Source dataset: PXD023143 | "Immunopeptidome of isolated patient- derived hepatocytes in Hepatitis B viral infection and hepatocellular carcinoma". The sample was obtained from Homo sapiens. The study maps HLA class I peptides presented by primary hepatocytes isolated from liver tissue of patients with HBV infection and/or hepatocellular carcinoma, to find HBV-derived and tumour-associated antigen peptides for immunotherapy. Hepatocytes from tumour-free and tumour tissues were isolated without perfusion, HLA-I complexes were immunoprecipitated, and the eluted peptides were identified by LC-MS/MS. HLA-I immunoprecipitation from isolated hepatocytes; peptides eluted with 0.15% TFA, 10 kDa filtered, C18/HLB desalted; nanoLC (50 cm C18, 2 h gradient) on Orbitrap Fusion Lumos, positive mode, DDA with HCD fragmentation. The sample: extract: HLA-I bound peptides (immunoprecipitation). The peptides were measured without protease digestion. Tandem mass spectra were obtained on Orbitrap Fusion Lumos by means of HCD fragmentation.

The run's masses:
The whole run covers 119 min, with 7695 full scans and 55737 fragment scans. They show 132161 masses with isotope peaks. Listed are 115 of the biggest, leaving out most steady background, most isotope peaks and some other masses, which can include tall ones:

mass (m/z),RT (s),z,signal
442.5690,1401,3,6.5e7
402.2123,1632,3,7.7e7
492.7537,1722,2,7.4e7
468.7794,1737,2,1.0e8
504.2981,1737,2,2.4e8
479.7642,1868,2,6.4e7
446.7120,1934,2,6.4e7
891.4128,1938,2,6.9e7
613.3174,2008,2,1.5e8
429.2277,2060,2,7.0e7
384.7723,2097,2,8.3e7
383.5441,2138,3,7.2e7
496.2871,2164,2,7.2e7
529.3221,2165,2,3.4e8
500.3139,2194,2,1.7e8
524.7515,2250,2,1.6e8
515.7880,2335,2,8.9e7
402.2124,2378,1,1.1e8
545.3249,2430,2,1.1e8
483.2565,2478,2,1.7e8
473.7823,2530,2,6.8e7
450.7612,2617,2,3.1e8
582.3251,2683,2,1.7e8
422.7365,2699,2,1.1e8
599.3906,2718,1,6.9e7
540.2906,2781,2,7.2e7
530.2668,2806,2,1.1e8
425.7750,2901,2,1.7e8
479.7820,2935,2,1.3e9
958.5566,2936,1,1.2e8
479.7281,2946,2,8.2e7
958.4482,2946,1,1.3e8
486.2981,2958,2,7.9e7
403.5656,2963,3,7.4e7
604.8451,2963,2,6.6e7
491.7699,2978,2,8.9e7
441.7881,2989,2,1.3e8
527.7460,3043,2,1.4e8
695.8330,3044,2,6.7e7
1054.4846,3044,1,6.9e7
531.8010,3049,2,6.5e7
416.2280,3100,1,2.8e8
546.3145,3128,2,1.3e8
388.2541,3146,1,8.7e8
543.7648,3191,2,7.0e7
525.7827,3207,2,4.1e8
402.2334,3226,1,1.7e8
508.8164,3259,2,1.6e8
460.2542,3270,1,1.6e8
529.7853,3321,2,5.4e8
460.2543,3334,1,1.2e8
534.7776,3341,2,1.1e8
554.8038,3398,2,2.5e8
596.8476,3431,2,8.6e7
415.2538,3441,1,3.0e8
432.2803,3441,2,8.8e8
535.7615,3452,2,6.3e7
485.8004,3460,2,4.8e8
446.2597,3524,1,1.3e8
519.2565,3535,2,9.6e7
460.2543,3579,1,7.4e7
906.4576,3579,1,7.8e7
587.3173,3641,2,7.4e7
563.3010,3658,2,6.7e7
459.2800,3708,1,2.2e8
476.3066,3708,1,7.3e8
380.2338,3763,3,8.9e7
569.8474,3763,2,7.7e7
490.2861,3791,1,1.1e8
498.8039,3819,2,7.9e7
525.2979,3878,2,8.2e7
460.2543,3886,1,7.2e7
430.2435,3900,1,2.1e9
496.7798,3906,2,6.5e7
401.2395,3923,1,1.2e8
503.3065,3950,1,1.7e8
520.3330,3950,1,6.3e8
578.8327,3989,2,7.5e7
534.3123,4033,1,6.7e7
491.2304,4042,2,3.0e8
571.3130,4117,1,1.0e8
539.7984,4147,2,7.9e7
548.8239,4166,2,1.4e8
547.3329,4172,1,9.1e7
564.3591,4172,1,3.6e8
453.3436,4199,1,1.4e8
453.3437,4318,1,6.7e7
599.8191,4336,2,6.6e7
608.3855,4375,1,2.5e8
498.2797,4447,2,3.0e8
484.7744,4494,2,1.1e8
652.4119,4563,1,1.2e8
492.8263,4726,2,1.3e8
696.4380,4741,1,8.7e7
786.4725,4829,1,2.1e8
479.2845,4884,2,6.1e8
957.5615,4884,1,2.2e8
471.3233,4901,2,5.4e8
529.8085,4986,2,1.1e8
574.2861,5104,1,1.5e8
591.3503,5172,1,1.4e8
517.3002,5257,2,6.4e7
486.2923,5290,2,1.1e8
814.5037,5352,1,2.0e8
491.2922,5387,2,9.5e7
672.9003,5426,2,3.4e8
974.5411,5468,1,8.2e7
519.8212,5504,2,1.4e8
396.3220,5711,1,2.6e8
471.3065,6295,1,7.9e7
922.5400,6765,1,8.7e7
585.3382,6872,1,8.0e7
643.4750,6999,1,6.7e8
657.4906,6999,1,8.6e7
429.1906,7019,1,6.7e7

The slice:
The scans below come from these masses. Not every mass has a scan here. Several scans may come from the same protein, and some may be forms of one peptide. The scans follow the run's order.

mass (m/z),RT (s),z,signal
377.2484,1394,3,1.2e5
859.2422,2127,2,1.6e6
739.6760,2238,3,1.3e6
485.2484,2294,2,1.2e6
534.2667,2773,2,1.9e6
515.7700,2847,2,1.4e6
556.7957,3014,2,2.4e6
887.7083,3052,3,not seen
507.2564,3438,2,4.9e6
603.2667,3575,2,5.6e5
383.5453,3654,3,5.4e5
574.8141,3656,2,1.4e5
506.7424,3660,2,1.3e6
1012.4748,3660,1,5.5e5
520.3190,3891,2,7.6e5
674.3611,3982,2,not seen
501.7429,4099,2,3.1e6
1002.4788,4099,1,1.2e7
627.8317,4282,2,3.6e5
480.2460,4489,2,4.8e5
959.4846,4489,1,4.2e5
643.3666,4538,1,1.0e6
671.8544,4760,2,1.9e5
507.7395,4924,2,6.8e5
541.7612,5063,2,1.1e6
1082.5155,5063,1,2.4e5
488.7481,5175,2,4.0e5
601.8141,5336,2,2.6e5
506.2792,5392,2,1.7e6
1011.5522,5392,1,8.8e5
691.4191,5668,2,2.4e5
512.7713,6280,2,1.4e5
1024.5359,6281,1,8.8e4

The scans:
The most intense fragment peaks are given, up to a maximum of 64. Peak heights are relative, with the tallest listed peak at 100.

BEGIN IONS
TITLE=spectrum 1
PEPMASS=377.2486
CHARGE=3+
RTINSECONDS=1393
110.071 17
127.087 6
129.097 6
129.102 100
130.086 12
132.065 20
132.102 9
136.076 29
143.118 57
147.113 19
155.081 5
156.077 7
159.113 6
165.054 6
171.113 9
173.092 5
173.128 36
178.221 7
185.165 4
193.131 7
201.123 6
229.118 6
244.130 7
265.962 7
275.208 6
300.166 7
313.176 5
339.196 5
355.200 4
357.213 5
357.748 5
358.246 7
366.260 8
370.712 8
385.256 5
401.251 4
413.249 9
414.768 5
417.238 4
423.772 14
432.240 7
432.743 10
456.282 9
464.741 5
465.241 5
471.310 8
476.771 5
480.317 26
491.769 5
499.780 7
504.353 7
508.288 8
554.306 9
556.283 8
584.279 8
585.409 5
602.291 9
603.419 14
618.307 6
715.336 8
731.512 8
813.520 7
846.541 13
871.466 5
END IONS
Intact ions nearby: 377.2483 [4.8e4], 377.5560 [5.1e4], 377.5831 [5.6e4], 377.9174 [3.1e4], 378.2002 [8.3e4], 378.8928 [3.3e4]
Fragment annotation:
y1 +K: 147.113
y2 +K: 275.208
y4 +KT: 504.353
y5 +V: 603.419
y6 +K: 731.512
y6++: 366.260
y7 +D: 846.541
y7++: 423.772
y8++ +L: 480.317
b2 +AV: 171.113
y1-H2O: 129.102
y1-NH3: 130.086
y3-H2O: 358.246
y5-H2O: 585.409
y6-NH3++: 357.748
y7-H2O++: 414.768
y8-H2O++: 471.310
a2: 143.118
internal LDK: 357.213
internal VLDK: 456.282
ID: AVLDKVKTKK
Certainty: almost certain
Other contenders: nothing close

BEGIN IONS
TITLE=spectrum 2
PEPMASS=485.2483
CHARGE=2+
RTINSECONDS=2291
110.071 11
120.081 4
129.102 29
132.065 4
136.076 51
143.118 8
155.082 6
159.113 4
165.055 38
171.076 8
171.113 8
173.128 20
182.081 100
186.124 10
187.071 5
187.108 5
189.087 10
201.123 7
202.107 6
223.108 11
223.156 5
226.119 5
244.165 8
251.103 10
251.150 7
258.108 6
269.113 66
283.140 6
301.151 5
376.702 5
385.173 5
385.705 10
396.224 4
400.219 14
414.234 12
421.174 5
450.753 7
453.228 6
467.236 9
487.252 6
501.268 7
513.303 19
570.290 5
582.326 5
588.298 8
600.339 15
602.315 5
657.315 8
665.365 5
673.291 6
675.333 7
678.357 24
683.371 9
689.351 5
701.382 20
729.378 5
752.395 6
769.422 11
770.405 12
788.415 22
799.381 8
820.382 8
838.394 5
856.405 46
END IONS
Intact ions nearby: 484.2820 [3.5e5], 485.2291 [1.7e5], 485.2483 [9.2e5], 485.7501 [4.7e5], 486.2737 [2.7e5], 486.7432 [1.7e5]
Fragment annotation:
y1 +Y: 182.081
y2 +S: 269.113
y7: 799.381
y8 +G: 856.405
b2 +IG: 171.113
b4 +KD: 414.234
b5 +V: 513.303
b6 +S: 600.339
b7 +T: 701.382
b8 +S: 788.415
y2-H2O: 251.103
y8-H2O: 838.394
b4-H2O: 396.224
b6-H2O: 582.326
b7-H2O: 683.371
b8-H2O: 770.405
b8-H2O++: 385.705
a2: 143.118
internal VS-CO: 159.113
internal ST-H2O: 171.076
internal GK: 186.124
internal VS: 187.108
internal ST: 189.087
internal GKD: 301.151
internal GKDV: 400.219
immonium Y: 136.076
ID: IGKDVSTSY
Certainty: almost certain
Other contenders: nothing close

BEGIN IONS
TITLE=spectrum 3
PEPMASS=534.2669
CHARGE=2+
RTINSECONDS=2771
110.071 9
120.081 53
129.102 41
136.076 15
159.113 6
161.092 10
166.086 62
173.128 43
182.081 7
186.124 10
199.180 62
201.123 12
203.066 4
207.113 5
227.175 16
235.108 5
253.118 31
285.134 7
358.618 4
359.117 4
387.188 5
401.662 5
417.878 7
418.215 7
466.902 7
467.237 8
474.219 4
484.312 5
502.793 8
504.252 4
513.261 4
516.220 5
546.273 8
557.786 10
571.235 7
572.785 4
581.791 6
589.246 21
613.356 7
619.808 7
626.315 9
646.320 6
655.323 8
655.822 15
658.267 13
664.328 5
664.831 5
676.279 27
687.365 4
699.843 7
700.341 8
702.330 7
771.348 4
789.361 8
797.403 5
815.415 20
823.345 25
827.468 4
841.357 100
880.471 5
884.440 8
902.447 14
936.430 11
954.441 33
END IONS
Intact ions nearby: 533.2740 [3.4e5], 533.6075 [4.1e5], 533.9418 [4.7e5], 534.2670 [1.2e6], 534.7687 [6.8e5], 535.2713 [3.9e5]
Fragment annotation:
y1 +F: 166.086
y2 +S: 253.118
y7: 841.357
y8 +I: 954.441
b2 +II: 227.175
b4 +KE: 484.312
b5 +E: 613.356
b7 +SD: 815.415
b8 +S: 902.447
y2-H2O: 235.108
y7-H2O: 823.345
y8-H2O: 936.430
b7-H2O: 797.403
b8-H2O: 884.440
a2: 199.180
internal SD: 203.066
internal KEE: 387.188
internal KEES: 474.219
immonium F: 120.081
ID: IIKEESDSF
Certainty: almost certain
Other contenders: nothing close

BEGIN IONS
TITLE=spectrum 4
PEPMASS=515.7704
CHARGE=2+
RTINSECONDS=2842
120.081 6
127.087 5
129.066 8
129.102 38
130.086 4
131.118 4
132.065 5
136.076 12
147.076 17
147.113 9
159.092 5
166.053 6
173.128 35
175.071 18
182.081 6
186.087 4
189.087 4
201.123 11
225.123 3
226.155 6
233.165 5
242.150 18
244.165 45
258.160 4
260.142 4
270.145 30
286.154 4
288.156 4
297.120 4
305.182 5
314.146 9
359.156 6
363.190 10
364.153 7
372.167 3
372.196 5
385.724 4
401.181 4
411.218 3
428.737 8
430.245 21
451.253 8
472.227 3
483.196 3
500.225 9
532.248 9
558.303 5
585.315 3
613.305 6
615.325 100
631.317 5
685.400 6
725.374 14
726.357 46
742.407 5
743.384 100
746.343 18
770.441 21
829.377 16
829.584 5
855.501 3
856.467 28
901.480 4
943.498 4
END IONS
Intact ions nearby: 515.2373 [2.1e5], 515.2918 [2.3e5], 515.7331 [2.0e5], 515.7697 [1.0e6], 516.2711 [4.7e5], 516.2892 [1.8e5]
Fragment annotation:
y1 +K: 147.113
y2 +P: 244.165
y3 +W: 430.245
y4 +Q: 558.303
y5 +G: 615.325
y6 +Q: 743.384
y6++: 372.196
y7 +I: 856.467
y7++: 428.737
y8 +S: 943.498
b2 +SS: 175.071
b3 +I: 288.156
y1-H2O: 129.102
y1-NH3: 130.086
y2-H2O: 226.155
y6-NH3: 726.357
b3-H2O: 270.145
a2: 147.076
internal SI-CO: 173.128
internal QG: 186.087
internal SI: 201.123
internal IQ: 242.150
internal QGQ: 314.146
internal GQW: 372.167
internal QGQW: 500.225
immonium W: 159.092
ID: SSIQGQWPK
Certainty: almost certain
Other contenders: nothing close

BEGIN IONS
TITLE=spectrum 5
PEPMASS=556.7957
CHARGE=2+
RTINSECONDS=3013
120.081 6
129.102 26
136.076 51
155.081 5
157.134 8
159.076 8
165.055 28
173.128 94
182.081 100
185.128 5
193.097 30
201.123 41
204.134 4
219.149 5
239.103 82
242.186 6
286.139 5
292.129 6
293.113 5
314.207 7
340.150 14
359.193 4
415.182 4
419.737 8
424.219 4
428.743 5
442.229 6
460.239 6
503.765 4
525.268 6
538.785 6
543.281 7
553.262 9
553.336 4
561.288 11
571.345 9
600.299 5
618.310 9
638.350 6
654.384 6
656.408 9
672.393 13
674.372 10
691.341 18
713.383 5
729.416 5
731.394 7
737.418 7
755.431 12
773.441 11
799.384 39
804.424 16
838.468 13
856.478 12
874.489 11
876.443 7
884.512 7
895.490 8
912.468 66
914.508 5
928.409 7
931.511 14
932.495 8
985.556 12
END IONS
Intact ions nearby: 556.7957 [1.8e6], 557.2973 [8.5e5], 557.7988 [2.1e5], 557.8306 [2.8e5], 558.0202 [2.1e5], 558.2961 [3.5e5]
Fragment annotation:
y1 +Y: 182.081
y2 +G: 239.103
y3 +T: 340.150
y7: 799.384
y8 +I: 912.468
b2 +SL: 201.123
b3 +I: 314.207
b5 +KE: 571.345
b6 +T: 672.393
b7 +T: 773.441
b8 +T: 874.489
b9 +G: 931.511
b5-H2O: 553.336
b6-H2O: 654.384
b7-H2O: 755.431
b8-H2O: 856.478
b8-H2O++: 428.743
a2: 173.128
internal TG: 159.076
internal IK: 242.186
internal KET: 359.193
internal KETT: 460.239
immonium Y: 136.076
ID: SLIKETTTGY
Certainty: almost certain
Other contenders: nothing close

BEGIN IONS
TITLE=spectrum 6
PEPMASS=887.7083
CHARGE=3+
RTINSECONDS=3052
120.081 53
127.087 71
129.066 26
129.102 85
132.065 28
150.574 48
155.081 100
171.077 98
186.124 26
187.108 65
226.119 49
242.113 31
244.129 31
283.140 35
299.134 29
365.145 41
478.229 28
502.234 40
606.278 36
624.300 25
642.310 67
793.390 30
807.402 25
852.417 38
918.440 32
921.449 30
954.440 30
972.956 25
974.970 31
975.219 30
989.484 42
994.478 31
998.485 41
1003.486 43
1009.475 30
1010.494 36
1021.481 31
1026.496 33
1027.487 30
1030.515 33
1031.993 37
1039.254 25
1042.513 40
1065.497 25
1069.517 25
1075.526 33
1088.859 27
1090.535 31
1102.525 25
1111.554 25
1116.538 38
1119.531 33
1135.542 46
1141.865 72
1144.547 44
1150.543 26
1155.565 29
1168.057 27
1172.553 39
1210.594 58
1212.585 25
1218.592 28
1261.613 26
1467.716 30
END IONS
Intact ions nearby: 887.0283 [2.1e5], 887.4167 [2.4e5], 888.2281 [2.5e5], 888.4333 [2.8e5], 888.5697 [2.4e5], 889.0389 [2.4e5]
Fragment annotation: no assignments
ID: unassigned

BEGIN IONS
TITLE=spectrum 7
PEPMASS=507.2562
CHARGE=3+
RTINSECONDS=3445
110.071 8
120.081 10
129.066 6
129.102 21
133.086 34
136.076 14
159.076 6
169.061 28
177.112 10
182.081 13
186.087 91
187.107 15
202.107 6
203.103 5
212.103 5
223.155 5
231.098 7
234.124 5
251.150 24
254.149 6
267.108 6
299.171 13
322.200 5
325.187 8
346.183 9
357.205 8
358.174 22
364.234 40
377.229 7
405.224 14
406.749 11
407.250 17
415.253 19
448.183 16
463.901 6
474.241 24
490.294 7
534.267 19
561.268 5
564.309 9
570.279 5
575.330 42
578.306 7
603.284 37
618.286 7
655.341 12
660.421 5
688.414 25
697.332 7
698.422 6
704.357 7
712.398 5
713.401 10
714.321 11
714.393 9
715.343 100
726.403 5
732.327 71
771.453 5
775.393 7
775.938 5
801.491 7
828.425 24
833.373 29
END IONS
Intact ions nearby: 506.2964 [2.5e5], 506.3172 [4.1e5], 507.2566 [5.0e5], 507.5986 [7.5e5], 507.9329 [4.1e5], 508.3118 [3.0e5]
Fragment annotation: no assignments
ID: unassigned
Part of the spectrum fits: GQLPGLHEY, 2+, precursor 507.26. Ions: y1 182.081, b2 186.087, b3 299.171, y3 448.183, y4 561.268, y5 618.286, y6 715.343, y7 828.425

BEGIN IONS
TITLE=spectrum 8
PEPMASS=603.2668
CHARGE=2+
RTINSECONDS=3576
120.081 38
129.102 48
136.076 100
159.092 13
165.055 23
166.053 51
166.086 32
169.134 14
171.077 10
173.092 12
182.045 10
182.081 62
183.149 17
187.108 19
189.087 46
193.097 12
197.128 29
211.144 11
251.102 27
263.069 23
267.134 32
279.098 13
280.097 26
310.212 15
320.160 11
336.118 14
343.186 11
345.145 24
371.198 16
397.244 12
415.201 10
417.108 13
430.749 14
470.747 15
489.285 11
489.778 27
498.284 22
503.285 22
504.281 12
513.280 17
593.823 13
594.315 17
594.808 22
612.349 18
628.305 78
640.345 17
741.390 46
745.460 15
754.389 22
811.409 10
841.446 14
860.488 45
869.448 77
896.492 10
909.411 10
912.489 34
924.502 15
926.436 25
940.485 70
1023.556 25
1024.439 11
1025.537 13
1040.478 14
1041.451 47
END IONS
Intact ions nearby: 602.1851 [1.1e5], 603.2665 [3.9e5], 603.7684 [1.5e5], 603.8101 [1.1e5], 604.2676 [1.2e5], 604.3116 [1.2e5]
Fragment annotation:
y1 +M(ox): 166.053
y2 +N: 280.097
b2 +VP: 197.128
b3 +I: 310.212
b4 +S: 397.244
b6 +GW: 640.345
b7 +N: 754.389
b8 +G: 811.409
b9 +D: 926.436
b10 +N: 1040.478
y2-NH3: 263.069
b9-NH3: 909.411
a2: 169.134
a6: 612.349
immonium W: 159.092
ID: VPISGWNGDNM(ox)
Certainty: almost certain
Other contenders: nothing close

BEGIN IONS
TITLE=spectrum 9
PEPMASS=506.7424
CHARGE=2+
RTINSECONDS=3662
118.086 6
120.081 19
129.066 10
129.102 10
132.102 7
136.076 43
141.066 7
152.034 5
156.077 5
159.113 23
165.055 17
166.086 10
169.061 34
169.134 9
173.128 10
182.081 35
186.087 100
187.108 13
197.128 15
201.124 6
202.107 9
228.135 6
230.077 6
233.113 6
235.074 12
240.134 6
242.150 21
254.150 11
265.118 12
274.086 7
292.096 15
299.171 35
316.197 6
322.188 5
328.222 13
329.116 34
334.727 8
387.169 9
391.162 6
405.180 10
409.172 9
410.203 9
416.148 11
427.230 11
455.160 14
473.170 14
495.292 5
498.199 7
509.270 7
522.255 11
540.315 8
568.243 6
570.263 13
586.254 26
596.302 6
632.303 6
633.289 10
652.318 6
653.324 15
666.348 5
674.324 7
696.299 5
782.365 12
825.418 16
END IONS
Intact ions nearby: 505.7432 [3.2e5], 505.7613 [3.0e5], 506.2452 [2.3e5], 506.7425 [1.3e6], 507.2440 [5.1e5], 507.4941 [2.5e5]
Fragment annotation:
y1 +Y: 182.081
y2 +M(ox): 329.116
y3 +S: 416.148
y4 +G: 473.170
y5 +L: 586.254
b2 +GQ: 186.087
b3 +L: 299.171
b4 +Q: 427.230
b5 +L: 540.315
y2-CH4SO: 265.118
y4-CH4SO: 409.172
y4-H2O: 455.160
y5-CH4SO: 522.255
y5-H2O: 568.243
y6-H2O: 696.299
b2-NH3: 169.061
b4-NH3: 410.203
internal SM(ox): 235.074
internal QL: 242.150
internal GSM(ox)-H2O: 274.086
internal GSM(ox): 292.096
internal LGSM(ox): 405.180
immonium Y: 136.076
ID: GQLQLGSM(ox)Y
Certainty: almost certain
Other contenders: nothing close

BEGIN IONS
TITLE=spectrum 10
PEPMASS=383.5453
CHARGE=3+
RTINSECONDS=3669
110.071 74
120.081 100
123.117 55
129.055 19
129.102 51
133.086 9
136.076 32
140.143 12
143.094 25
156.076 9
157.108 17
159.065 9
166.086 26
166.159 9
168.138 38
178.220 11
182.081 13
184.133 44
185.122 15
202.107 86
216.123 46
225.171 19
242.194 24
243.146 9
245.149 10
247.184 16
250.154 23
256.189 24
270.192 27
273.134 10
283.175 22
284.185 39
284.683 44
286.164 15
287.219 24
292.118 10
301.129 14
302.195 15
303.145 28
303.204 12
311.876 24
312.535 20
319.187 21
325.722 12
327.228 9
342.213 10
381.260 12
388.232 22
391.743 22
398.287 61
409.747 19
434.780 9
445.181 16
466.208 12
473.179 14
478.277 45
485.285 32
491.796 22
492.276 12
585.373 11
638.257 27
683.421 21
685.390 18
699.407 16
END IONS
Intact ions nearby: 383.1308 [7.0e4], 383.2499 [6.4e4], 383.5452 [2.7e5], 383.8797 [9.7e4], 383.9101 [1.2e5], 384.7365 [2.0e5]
Fragment annotation:
y1 +F: 166.086
y2 +H: 303.145
y3 +Y: 466.208
y5 +GD: 638.257
b2 +RI: 270.192
b3 +K: 398.287
b4++ +L: 256.189
b6 +GD: 683.421
b6++: 342.213
b8++ +YH: 492.276
b3-NH3: 381.260
b4-H2O++: 247.184
internal GDYH: 473.179
immonium H: 110.071
immonium F: 120.081
immonium Y: 136.076
ID: RIKLGDYHF
Certainty: almost certain
Other contenders: nothing close

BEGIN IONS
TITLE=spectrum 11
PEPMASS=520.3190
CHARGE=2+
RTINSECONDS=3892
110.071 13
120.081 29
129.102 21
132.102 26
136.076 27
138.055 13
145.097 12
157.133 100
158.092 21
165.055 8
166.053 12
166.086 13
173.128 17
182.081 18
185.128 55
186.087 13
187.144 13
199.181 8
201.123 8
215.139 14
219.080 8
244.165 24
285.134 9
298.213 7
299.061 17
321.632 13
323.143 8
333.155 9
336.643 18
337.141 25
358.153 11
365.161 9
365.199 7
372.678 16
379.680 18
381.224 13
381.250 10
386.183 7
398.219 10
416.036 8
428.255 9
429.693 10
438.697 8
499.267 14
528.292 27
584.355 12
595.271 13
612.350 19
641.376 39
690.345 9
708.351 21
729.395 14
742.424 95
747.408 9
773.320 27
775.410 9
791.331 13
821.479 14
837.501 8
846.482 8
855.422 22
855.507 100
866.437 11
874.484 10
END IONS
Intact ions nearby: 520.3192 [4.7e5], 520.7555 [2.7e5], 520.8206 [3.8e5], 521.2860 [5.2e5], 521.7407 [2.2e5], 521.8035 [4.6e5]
Fragment annotation:
y2 +PK: 244.165
y3 +H: 381.224
y4 +F: 528.292
y5 +I: 641.376
y6 +T: 742.424
y7 +L: 855.507
y7++: 428.255
b2 +AI: 185.128
b3 +L: 298.213
y1-H2O: 129.102
y7-H2O: 837.501
b4-H2O: 381.250
a2: 157.133
internal LT-CO: 187.144
internal LT: 215.139
internal FH: 285.134
internal IFH: 398.219
internal TIFH: 499.267
immonium H: 110.071
immonium F: 120.081
ID: AILTIFHPK
Certainty: almost certain
Other contenders: nothing close

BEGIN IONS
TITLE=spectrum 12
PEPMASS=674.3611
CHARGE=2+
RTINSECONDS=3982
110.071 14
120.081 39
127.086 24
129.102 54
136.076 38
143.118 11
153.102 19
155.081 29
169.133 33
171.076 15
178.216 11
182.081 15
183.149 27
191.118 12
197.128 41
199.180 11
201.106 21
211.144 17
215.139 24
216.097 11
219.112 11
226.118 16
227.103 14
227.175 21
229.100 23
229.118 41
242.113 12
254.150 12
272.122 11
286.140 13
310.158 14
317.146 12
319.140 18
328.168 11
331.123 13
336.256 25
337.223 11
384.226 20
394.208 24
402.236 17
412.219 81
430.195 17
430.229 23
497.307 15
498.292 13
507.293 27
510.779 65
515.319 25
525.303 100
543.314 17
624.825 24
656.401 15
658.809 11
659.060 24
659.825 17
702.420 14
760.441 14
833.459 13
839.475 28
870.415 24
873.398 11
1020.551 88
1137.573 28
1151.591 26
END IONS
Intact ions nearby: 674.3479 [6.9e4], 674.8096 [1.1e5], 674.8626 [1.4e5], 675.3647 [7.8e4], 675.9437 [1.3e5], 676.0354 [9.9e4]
Fragment annotation:
y1 +Y: 182.081
y2 +H: 319.140
y6: 760.441
y8 +PY: 1020.551
y8++: 510.779
y9 +M: 1151.591
y10++ +P: 624.825
b2 +VP: 197.128
b3 +M: 328.168
b3-H2O: 310.158
a2: 169.133
internal PYTLKV: 702.420
immonium H: 110.071
immonium Y: 136.076
ID: VPMPYTLKVHY
Certainty: almost certain
Other contenders: nothing close

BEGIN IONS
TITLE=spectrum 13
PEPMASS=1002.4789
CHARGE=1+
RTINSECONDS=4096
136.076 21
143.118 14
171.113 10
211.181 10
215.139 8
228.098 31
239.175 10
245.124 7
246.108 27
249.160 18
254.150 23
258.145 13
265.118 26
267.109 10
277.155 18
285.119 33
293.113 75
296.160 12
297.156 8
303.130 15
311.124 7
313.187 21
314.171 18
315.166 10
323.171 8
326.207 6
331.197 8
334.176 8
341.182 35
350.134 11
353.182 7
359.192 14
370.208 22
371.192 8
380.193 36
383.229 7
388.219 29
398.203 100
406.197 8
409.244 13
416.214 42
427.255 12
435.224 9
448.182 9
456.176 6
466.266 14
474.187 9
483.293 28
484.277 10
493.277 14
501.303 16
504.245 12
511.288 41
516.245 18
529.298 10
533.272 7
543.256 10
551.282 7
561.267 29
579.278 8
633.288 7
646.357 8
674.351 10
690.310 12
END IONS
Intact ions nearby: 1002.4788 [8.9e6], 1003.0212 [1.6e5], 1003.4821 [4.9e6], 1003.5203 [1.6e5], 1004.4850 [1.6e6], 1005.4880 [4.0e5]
Fragment annotation:
y2 +EY: 311.124
y3 +Y: 474.187
b2 +GI: 171.113
b3 +S: 258.145
b4 +G: 315.166
b5 +T: 416.214
b6 +I: 529.298
y2-H2O: 293.113
y3-H2O: 456.176
b4-H2O: 297.156
b5-H2O: 398.203
b6-H2O: 511.288
b7-H2O: 674.351
a2: 143.118
a5: 388.219
a6: 501.303
internal SGT-H2O: 228.098
internal SGT: 246.108
internal ISGT: 359.192
internal IYE: 406.197
internal GTIY: 435.224
immonium Y: 136.076
ID: GISGTIYEY
Certainty: almost certain
Other contenders: nothing close

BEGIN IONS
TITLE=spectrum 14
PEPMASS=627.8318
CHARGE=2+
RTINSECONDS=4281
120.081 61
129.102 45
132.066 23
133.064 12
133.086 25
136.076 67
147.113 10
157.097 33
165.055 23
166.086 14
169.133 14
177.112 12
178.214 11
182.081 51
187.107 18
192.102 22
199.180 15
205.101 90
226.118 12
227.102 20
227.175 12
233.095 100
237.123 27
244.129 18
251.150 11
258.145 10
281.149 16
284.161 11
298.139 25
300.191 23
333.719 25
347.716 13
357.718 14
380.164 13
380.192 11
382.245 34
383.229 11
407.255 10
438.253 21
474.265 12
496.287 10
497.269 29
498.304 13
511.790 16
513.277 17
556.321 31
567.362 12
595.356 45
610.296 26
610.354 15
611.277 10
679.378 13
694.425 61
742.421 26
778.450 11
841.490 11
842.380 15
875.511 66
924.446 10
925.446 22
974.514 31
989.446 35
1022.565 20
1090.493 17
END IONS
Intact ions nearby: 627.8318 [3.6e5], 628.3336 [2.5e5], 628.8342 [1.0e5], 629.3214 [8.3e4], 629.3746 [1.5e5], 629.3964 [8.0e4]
Fragment annotation:
y1 +Y: 182.081
y2 +V: 281.149
y6: 679.378
y7 +V: 778.450
y8++ +P: 438.253
y9 +F: 1022.565
y9++: 511.790
b2 +TM: 233.095
b3 +F: 380.164
b9: 974.514
a2: 205.101
internal PVGK: 382.245
internal PVGKN: 496.287
internal PVGKNV: 595.356
immonium F: 120.081
immonium Y: 136.076
ID: TMFPVGKNVVY
Certainty: almost certain
Other contenders: nothing close

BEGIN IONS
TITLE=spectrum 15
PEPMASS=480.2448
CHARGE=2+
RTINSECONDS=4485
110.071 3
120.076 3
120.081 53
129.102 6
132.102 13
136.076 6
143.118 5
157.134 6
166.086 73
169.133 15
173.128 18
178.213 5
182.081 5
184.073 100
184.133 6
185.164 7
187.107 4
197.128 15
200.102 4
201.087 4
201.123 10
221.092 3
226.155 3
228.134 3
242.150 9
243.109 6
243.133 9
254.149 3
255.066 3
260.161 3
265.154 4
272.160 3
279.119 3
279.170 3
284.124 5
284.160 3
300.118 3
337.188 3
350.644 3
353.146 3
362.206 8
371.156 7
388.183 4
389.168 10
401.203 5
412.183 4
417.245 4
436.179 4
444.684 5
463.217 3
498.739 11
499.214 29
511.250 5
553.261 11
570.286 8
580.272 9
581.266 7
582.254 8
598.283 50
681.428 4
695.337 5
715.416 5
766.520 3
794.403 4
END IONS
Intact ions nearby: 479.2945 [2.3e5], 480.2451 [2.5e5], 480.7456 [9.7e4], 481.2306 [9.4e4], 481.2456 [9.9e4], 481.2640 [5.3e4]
Fragment annotation:
y1 +F: 166.086
y2 +V: 265.154
y3 +P: 362.206
b3 +SPD: 300.118
b4 +A: 371.156
b5 +Q: 499.214
b6 +V: 598.283
b7 +P: 695.337
b8 +V: 794.403
b4-H2O: 353.146
b6-H2O: 580.272
a6: 570.286
internal PDA: 284.124
internal PDAQ: 412.183
internal PDAQV: 511.250
immonium F: 120.081
ID: SPDAQVPVF
Certainty: almost certain
Other contenders: nothing close

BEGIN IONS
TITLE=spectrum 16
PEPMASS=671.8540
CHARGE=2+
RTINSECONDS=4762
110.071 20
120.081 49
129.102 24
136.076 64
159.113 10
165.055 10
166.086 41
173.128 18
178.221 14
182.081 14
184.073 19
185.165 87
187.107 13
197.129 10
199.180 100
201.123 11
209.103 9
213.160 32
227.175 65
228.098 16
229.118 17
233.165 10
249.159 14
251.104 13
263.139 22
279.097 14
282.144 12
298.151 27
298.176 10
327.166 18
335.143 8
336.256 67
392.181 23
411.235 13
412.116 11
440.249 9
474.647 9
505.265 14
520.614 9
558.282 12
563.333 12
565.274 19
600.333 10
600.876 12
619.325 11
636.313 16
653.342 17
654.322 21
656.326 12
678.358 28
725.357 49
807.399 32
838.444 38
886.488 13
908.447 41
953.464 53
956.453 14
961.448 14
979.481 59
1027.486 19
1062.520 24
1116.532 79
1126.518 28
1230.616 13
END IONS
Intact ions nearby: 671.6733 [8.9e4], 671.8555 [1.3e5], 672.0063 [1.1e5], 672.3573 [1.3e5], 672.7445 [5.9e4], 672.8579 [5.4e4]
Fragment annotation:
y3 +HAA: 298.151
y4 +L: 411.235
y6 +DQ: 654.322
y7 +A: 725.357
y8 +L: 838.444
y9 +D: 953.464
y10 +Y: 1116.532
b2 +LL: 227.175
b4 +YD: 505.265
y6-H2O: 636.313
b5-H2O: 600.333
a2: 199.180
internal LYD: 392.181
immonium H: 110.071
immonium Y: 136.076
ID: LLYDLADQLHAA
Certainty: almost certain
Other contenders: nothing close

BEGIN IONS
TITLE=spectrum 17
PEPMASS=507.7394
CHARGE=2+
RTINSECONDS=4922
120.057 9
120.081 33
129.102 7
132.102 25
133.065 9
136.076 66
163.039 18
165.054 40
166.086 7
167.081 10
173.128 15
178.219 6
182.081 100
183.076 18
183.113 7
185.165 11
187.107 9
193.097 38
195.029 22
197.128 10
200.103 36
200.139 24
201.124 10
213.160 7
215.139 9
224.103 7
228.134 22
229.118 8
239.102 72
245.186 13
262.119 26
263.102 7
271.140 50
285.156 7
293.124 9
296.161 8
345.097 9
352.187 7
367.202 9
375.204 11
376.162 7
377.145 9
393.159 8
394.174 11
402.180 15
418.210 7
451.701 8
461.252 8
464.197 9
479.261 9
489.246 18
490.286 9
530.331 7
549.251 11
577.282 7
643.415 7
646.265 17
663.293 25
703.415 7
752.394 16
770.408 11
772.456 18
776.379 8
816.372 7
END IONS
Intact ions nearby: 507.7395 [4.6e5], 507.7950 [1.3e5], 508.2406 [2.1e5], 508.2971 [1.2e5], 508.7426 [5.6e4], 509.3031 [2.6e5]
Fragment annotation:
y1 +Y: 182.081
y2 +G: 239.102
y3 +L: 352.187
b2 +AQ: 200.103
b3 +A: 271.140
b4 +M: 402.180
b5 +F: 549.251
b6 +N: 663.293
b7 +L: 776.379
b2-NH3: 183.076
b6-NH3: 646.265
b8-NH3: 816.372
internal NL-CO: 200.139
internal NL: 228.134
internal FN: 262.119
internal NLG: 285.156
internal FNL: 375.204
internal MFN: 393.159
internal AMFN: 464.197
immonium F: 120.081
immonium Y: 136.076
ID: AQAMFNLGY
Certainty: almost certain
Other contenders: nothing close

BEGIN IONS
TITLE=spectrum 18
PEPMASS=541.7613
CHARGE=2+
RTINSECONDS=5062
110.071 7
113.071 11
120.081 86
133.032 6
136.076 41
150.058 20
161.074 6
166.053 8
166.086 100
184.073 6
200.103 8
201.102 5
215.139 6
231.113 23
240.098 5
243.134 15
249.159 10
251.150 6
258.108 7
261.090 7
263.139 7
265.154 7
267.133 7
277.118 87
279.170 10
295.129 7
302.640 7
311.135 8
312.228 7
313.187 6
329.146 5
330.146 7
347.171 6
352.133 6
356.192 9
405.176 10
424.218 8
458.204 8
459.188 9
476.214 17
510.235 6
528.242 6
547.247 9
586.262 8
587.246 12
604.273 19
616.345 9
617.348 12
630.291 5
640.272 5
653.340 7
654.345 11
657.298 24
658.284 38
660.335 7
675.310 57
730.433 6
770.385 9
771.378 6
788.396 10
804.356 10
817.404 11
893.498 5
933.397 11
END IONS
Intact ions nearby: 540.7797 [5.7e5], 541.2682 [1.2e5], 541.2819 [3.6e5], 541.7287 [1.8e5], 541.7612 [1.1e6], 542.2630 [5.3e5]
Fragment annotation:
y1 +F: 166.086
y2 +E: 295.129
b2 +QA: 200.103
b3 +F: 347.171
b4 +E: 476.214
b5 +Q: 604.273
b6 +A: 675.310
b7 +L: 788.396
y2-H2O: 277.118
b3-NH3: 330.146
b4-H2O: 458.204
b4-NH3: 459.188
b5-H2O: 586.262
b5-NH3: 587.246
b6-H2O: 657.298
b6-NH3: 658.284
b7-H2O: 770.385
internal LE-CO: 215.139
internal EQ-H2O: 240.098
internal LE: 243.134
internal EQ: 258.108
internal EQA-H2O: 311.135
internal QAL: 313.187
internal EQA: 329.146
internal FEQ: 405.176
immonium F: 120.081
ID: QAFEQALEF
Certainty: almost certain
Other contenders: nothing close

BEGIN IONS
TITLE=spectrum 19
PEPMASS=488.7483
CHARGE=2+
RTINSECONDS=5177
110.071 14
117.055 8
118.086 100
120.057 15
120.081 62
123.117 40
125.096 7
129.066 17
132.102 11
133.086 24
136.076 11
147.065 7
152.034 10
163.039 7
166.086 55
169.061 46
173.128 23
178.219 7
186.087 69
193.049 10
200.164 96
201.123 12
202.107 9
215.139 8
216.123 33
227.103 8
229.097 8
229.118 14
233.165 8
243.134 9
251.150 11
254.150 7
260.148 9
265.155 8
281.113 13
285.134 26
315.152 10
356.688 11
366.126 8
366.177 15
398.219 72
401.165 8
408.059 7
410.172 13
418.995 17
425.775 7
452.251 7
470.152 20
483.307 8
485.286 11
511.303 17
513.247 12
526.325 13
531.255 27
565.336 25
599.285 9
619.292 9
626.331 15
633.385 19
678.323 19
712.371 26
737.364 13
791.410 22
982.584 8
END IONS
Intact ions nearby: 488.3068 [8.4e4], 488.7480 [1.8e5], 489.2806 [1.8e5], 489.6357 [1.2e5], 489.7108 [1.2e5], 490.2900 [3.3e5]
Fragment annotation:
y1 +F: 166.086
y2 +D: 281.113
y4 +HI: 531.255
y5 +F: 678.323
y6 +L: 791.410
b2 +GQ: 186.087
y4-H2O: 513.247
b2-NH3: 169.061
internal HID: 366.177
internal LFH: 398.219
internal LFHI: 511.303
immonium H: 110.071
immonium F: 120.081
ID: GQLFHIDF
Certainty: almost certain
Other contenders: nothing close

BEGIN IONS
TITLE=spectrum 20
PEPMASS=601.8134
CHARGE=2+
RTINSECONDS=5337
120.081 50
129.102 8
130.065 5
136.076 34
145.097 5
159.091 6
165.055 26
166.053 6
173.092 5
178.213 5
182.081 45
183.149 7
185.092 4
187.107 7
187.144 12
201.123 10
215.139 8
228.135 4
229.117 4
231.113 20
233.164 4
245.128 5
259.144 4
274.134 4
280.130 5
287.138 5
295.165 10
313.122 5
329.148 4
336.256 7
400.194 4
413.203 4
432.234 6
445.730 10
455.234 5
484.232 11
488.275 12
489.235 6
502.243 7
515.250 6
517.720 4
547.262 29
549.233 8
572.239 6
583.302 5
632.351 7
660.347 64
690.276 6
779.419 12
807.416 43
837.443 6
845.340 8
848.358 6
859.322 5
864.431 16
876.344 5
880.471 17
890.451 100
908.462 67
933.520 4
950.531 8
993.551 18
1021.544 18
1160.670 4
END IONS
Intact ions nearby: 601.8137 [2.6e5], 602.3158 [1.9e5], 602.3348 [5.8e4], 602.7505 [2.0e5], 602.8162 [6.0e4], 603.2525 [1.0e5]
Fragment annotation:
y1 +Y: 182.081
y2 +I: 295.165
b3 +RQD: 400.194
b4 +F: 547.262
b4++: 274.134
b5 +I: 660.347
b6 +F: 807.416
b7 +T: 908.462
b8 +I: 1021.544
b7-H2O: 890.451
b7-H2O++: 445.730
a5: 632.351
a6: 779.419
a7: 880.471
a8: 993.551
internal TI-CO: 187.144
internal TI: 215.139
immonium F: 120.081
immonium Y: 136.076
ID: RQDFIFTIY
Certainty: almost certain
Other contenders: nothing close

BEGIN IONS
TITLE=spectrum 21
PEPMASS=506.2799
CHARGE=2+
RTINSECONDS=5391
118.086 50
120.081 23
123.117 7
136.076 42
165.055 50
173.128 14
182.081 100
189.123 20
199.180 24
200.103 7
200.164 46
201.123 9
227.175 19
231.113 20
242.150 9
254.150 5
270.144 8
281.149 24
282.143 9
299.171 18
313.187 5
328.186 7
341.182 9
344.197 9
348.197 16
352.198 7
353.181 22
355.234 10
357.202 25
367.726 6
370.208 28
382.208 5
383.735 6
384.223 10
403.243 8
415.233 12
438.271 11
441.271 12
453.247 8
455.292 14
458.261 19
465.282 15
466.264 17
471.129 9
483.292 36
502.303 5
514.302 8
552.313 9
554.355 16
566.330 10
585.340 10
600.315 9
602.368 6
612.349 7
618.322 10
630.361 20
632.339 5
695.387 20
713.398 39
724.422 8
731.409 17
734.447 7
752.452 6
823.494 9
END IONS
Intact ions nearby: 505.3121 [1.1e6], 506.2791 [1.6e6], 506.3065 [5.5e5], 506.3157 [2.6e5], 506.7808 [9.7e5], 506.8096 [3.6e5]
Fragment annotation:
y1 +Y: 182.081
y2 +V: 281.149
b2 +QA: 200.103
b3 +V: 299.171
b4 +A: 370.208
b5 +I: 483.292
b6 +F: 630.361
b7 +T: 731.409
b3-NH3: 282.143
b4-H2O: 352.198
b4-NH3: 353.181
b5-H2O: 465.282
b5-NH3: 466.264
b6-H2O: 612.349
a6: 602.368
internal TV-CO: 173.128
internal TV: 201.123
internal AVA: 242.150
internal AVAI: 355.234
immonium F: 120.081
immonium Y: 136.076
ID: QAVAIFTVY
Certainty: almost certain
Other contenders: nothing close

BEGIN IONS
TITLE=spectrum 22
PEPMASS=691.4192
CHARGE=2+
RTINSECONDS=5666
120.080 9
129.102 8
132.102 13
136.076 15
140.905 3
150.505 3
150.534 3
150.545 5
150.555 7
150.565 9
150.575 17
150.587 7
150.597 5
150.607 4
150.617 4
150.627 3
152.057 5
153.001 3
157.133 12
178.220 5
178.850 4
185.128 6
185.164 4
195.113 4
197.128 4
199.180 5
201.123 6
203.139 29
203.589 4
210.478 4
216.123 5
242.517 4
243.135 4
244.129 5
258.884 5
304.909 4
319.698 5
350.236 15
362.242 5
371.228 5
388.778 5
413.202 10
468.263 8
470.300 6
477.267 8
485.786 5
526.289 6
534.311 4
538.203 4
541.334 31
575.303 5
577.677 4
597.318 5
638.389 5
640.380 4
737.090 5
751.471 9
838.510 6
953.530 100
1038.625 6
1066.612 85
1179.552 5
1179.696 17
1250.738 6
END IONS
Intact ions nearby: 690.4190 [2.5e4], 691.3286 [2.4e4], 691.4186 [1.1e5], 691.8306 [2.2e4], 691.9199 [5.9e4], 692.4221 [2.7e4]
Fragment annotation:
y1 +I: 132.102
y2 +A: 203.139
b3 +KLE: 371.228
b4 +V: 470.300
b5 +A: 541.334
b6 +P: 638.389
b6++: 319.698
b7 +I: 751.471
b8 +S: 838.510
b9 +D: 953.530
b9++: 477.267
b10 +I: 1066.612
b11 +I: 1179.696
b12 +A: 1250.738
y2-H2O: 185.128
b9-H2O++: 468.263
a10: 1038.625
internal IS: 201.123
internal LE: 243.135
internal PISD: 413.202
internal PISDI: 526.289
ID: KLEVAPISDIIAI
Certainty: almost certain
Other contenders: nothing close

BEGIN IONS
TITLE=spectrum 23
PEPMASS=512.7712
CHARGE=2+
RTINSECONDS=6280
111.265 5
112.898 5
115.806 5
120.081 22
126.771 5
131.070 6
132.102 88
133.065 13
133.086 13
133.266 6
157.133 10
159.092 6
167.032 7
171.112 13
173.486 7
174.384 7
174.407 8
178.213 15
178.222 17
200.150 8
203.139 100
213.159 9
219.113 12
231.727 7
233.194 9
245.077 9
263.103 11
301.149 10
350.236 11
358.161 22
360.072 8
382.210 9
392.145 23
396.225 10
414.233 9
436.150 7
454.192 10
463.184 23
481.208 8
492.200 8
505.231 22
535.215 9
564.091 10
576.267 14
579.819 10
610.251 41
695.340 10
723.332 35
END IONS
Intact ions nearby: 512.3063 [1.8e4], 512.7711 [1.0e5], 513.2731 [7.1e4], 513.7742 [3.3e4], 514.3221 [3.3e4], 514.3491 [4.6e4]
Fragment annotation:
y1 +L: 132.102
y2 +A: 203.139
b2 +FA: 219.113
b4 +FD: 481.208
b5 +E: 610.251
b6 +I: 723.332
a6: 695.340
internal VA: 171.112
internal IV: 213.159
internal DE: 245.077
internal FD: 263.103
internal DEI: 358.161
internal FDE: 392.145
internal AFDE: 463.184
internal FDEI: 505.231
immonium F: 120.081
ID: FAFDEIVAL
Certainty: almost certain
Other contenders: nothing close

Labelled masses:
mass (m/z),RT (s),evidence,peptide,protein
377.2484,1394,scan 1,AVLDKVKTKK,PIK3CB
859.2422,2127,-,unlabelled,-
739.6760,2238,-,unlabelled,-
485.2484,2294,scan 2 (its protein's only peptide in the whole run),IGKDVSTSY,MAGI3 (rests on one peptide)
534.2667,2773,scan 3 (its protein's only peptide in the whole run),IIKEESDSF,RSF1 (rests on one peptide)
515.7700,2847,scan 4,SSIQGQWPK,ARID4B
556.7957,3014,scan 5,SLIKETTTGY,TMPO
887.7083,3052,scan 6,unlabelled,-
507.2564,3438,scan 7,unlabelled,-
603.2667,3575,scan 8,VPISGWNGDNM(ox),EEF1A1 (or a close relative)
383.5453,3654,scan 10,RIKLGDYHF,SEL1L
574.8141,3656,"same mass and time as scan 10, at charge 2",RIKLGDYHF,SEL1L
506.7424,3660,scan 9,GQLQLGSM(ox)Y,SEL1L
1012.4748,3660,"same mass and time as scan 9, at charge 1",GQLQLGSM(ox)Y,SEL1L
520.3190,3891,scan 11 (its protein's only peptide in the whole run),AILTIFHPK,RHOJ (rests on one peptide)
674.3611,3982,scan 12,VPMPYTLKVHY,NCF2
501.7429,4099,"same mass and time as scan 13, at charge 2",GISGTIYEY,GPX3
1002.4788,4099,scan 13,GISGTIYEY,GPX3
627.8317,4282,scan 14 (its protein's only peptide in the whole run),TMFPVGKNVVY,C7 (rests on one peptide)
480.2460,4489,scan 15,SPDAQVPVF,SEL1L
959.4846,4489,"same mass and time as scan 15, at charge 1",SPDAQVPVF,SEL1L
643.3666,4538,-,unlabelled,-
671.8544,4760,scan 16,LLYDLADQLHAA,ETFA
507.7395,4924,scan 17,AQAMFNLGY,SEL1L
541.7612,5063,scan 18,QAFEQALEF,ARID4B
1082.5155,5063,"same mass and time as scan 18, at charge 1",QAFEQALEF,ARID4B
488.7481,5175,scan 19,GQLFHIDF,PIK3CB (or a close relative)
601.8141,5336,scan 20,RQDFIFTIY,UNC93B1
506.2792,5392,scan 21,QAVAIFTVY,UNC93B1
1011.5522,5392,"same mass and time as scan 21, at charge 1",QAVAIFTVY,UNC93B1
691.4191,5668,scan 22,KLEVAPISDIIAI,ETFA
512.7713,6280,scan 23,FAFDEIVAL,ARCN1
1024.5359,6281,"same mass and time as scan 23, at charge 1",FAFDEIVAL,ARCN1

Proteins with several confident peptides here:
- Scans 1 and 19: 2 peptides of Phosphatidylinositol 4,5-bisphosphate 3-kinase catalytic subunit beta isoform (PIK3CB, P42338). These scans cover residues 406-415 and 931-938 of its 1070 residues. 1 of the peptides could also come from a close relative.
- Scans 4 and 18: 2 peptides of AT-rich interactive domain-containing protein 4B (ARID4B, Q4LE39). These scans cover residues 247-255 and 929-937 of its 1312 residues.
- Scans 9, 10, 15 and 17: 4 peptides of Protein sel-1 homolog 1 (SEL1L, Q9UBV2). These scans cover residues 485-493, 630-638, 664-672 and 698-706 of its 794 residues.
- Scans 16 and 22: 2 peptides of Electron transfer flavoprotein subunit alpha, mitochondrial (ETFA, P13804). These scans cover residues 126-138 and 233-244 of its 333 residues.
- Scans 20 and 21: 2 peptides of Protein unc-93 homolog B1 (UNC93B1, Q9H1C4). These scans cover residues 466-474 and 478-486 of its 597 residues.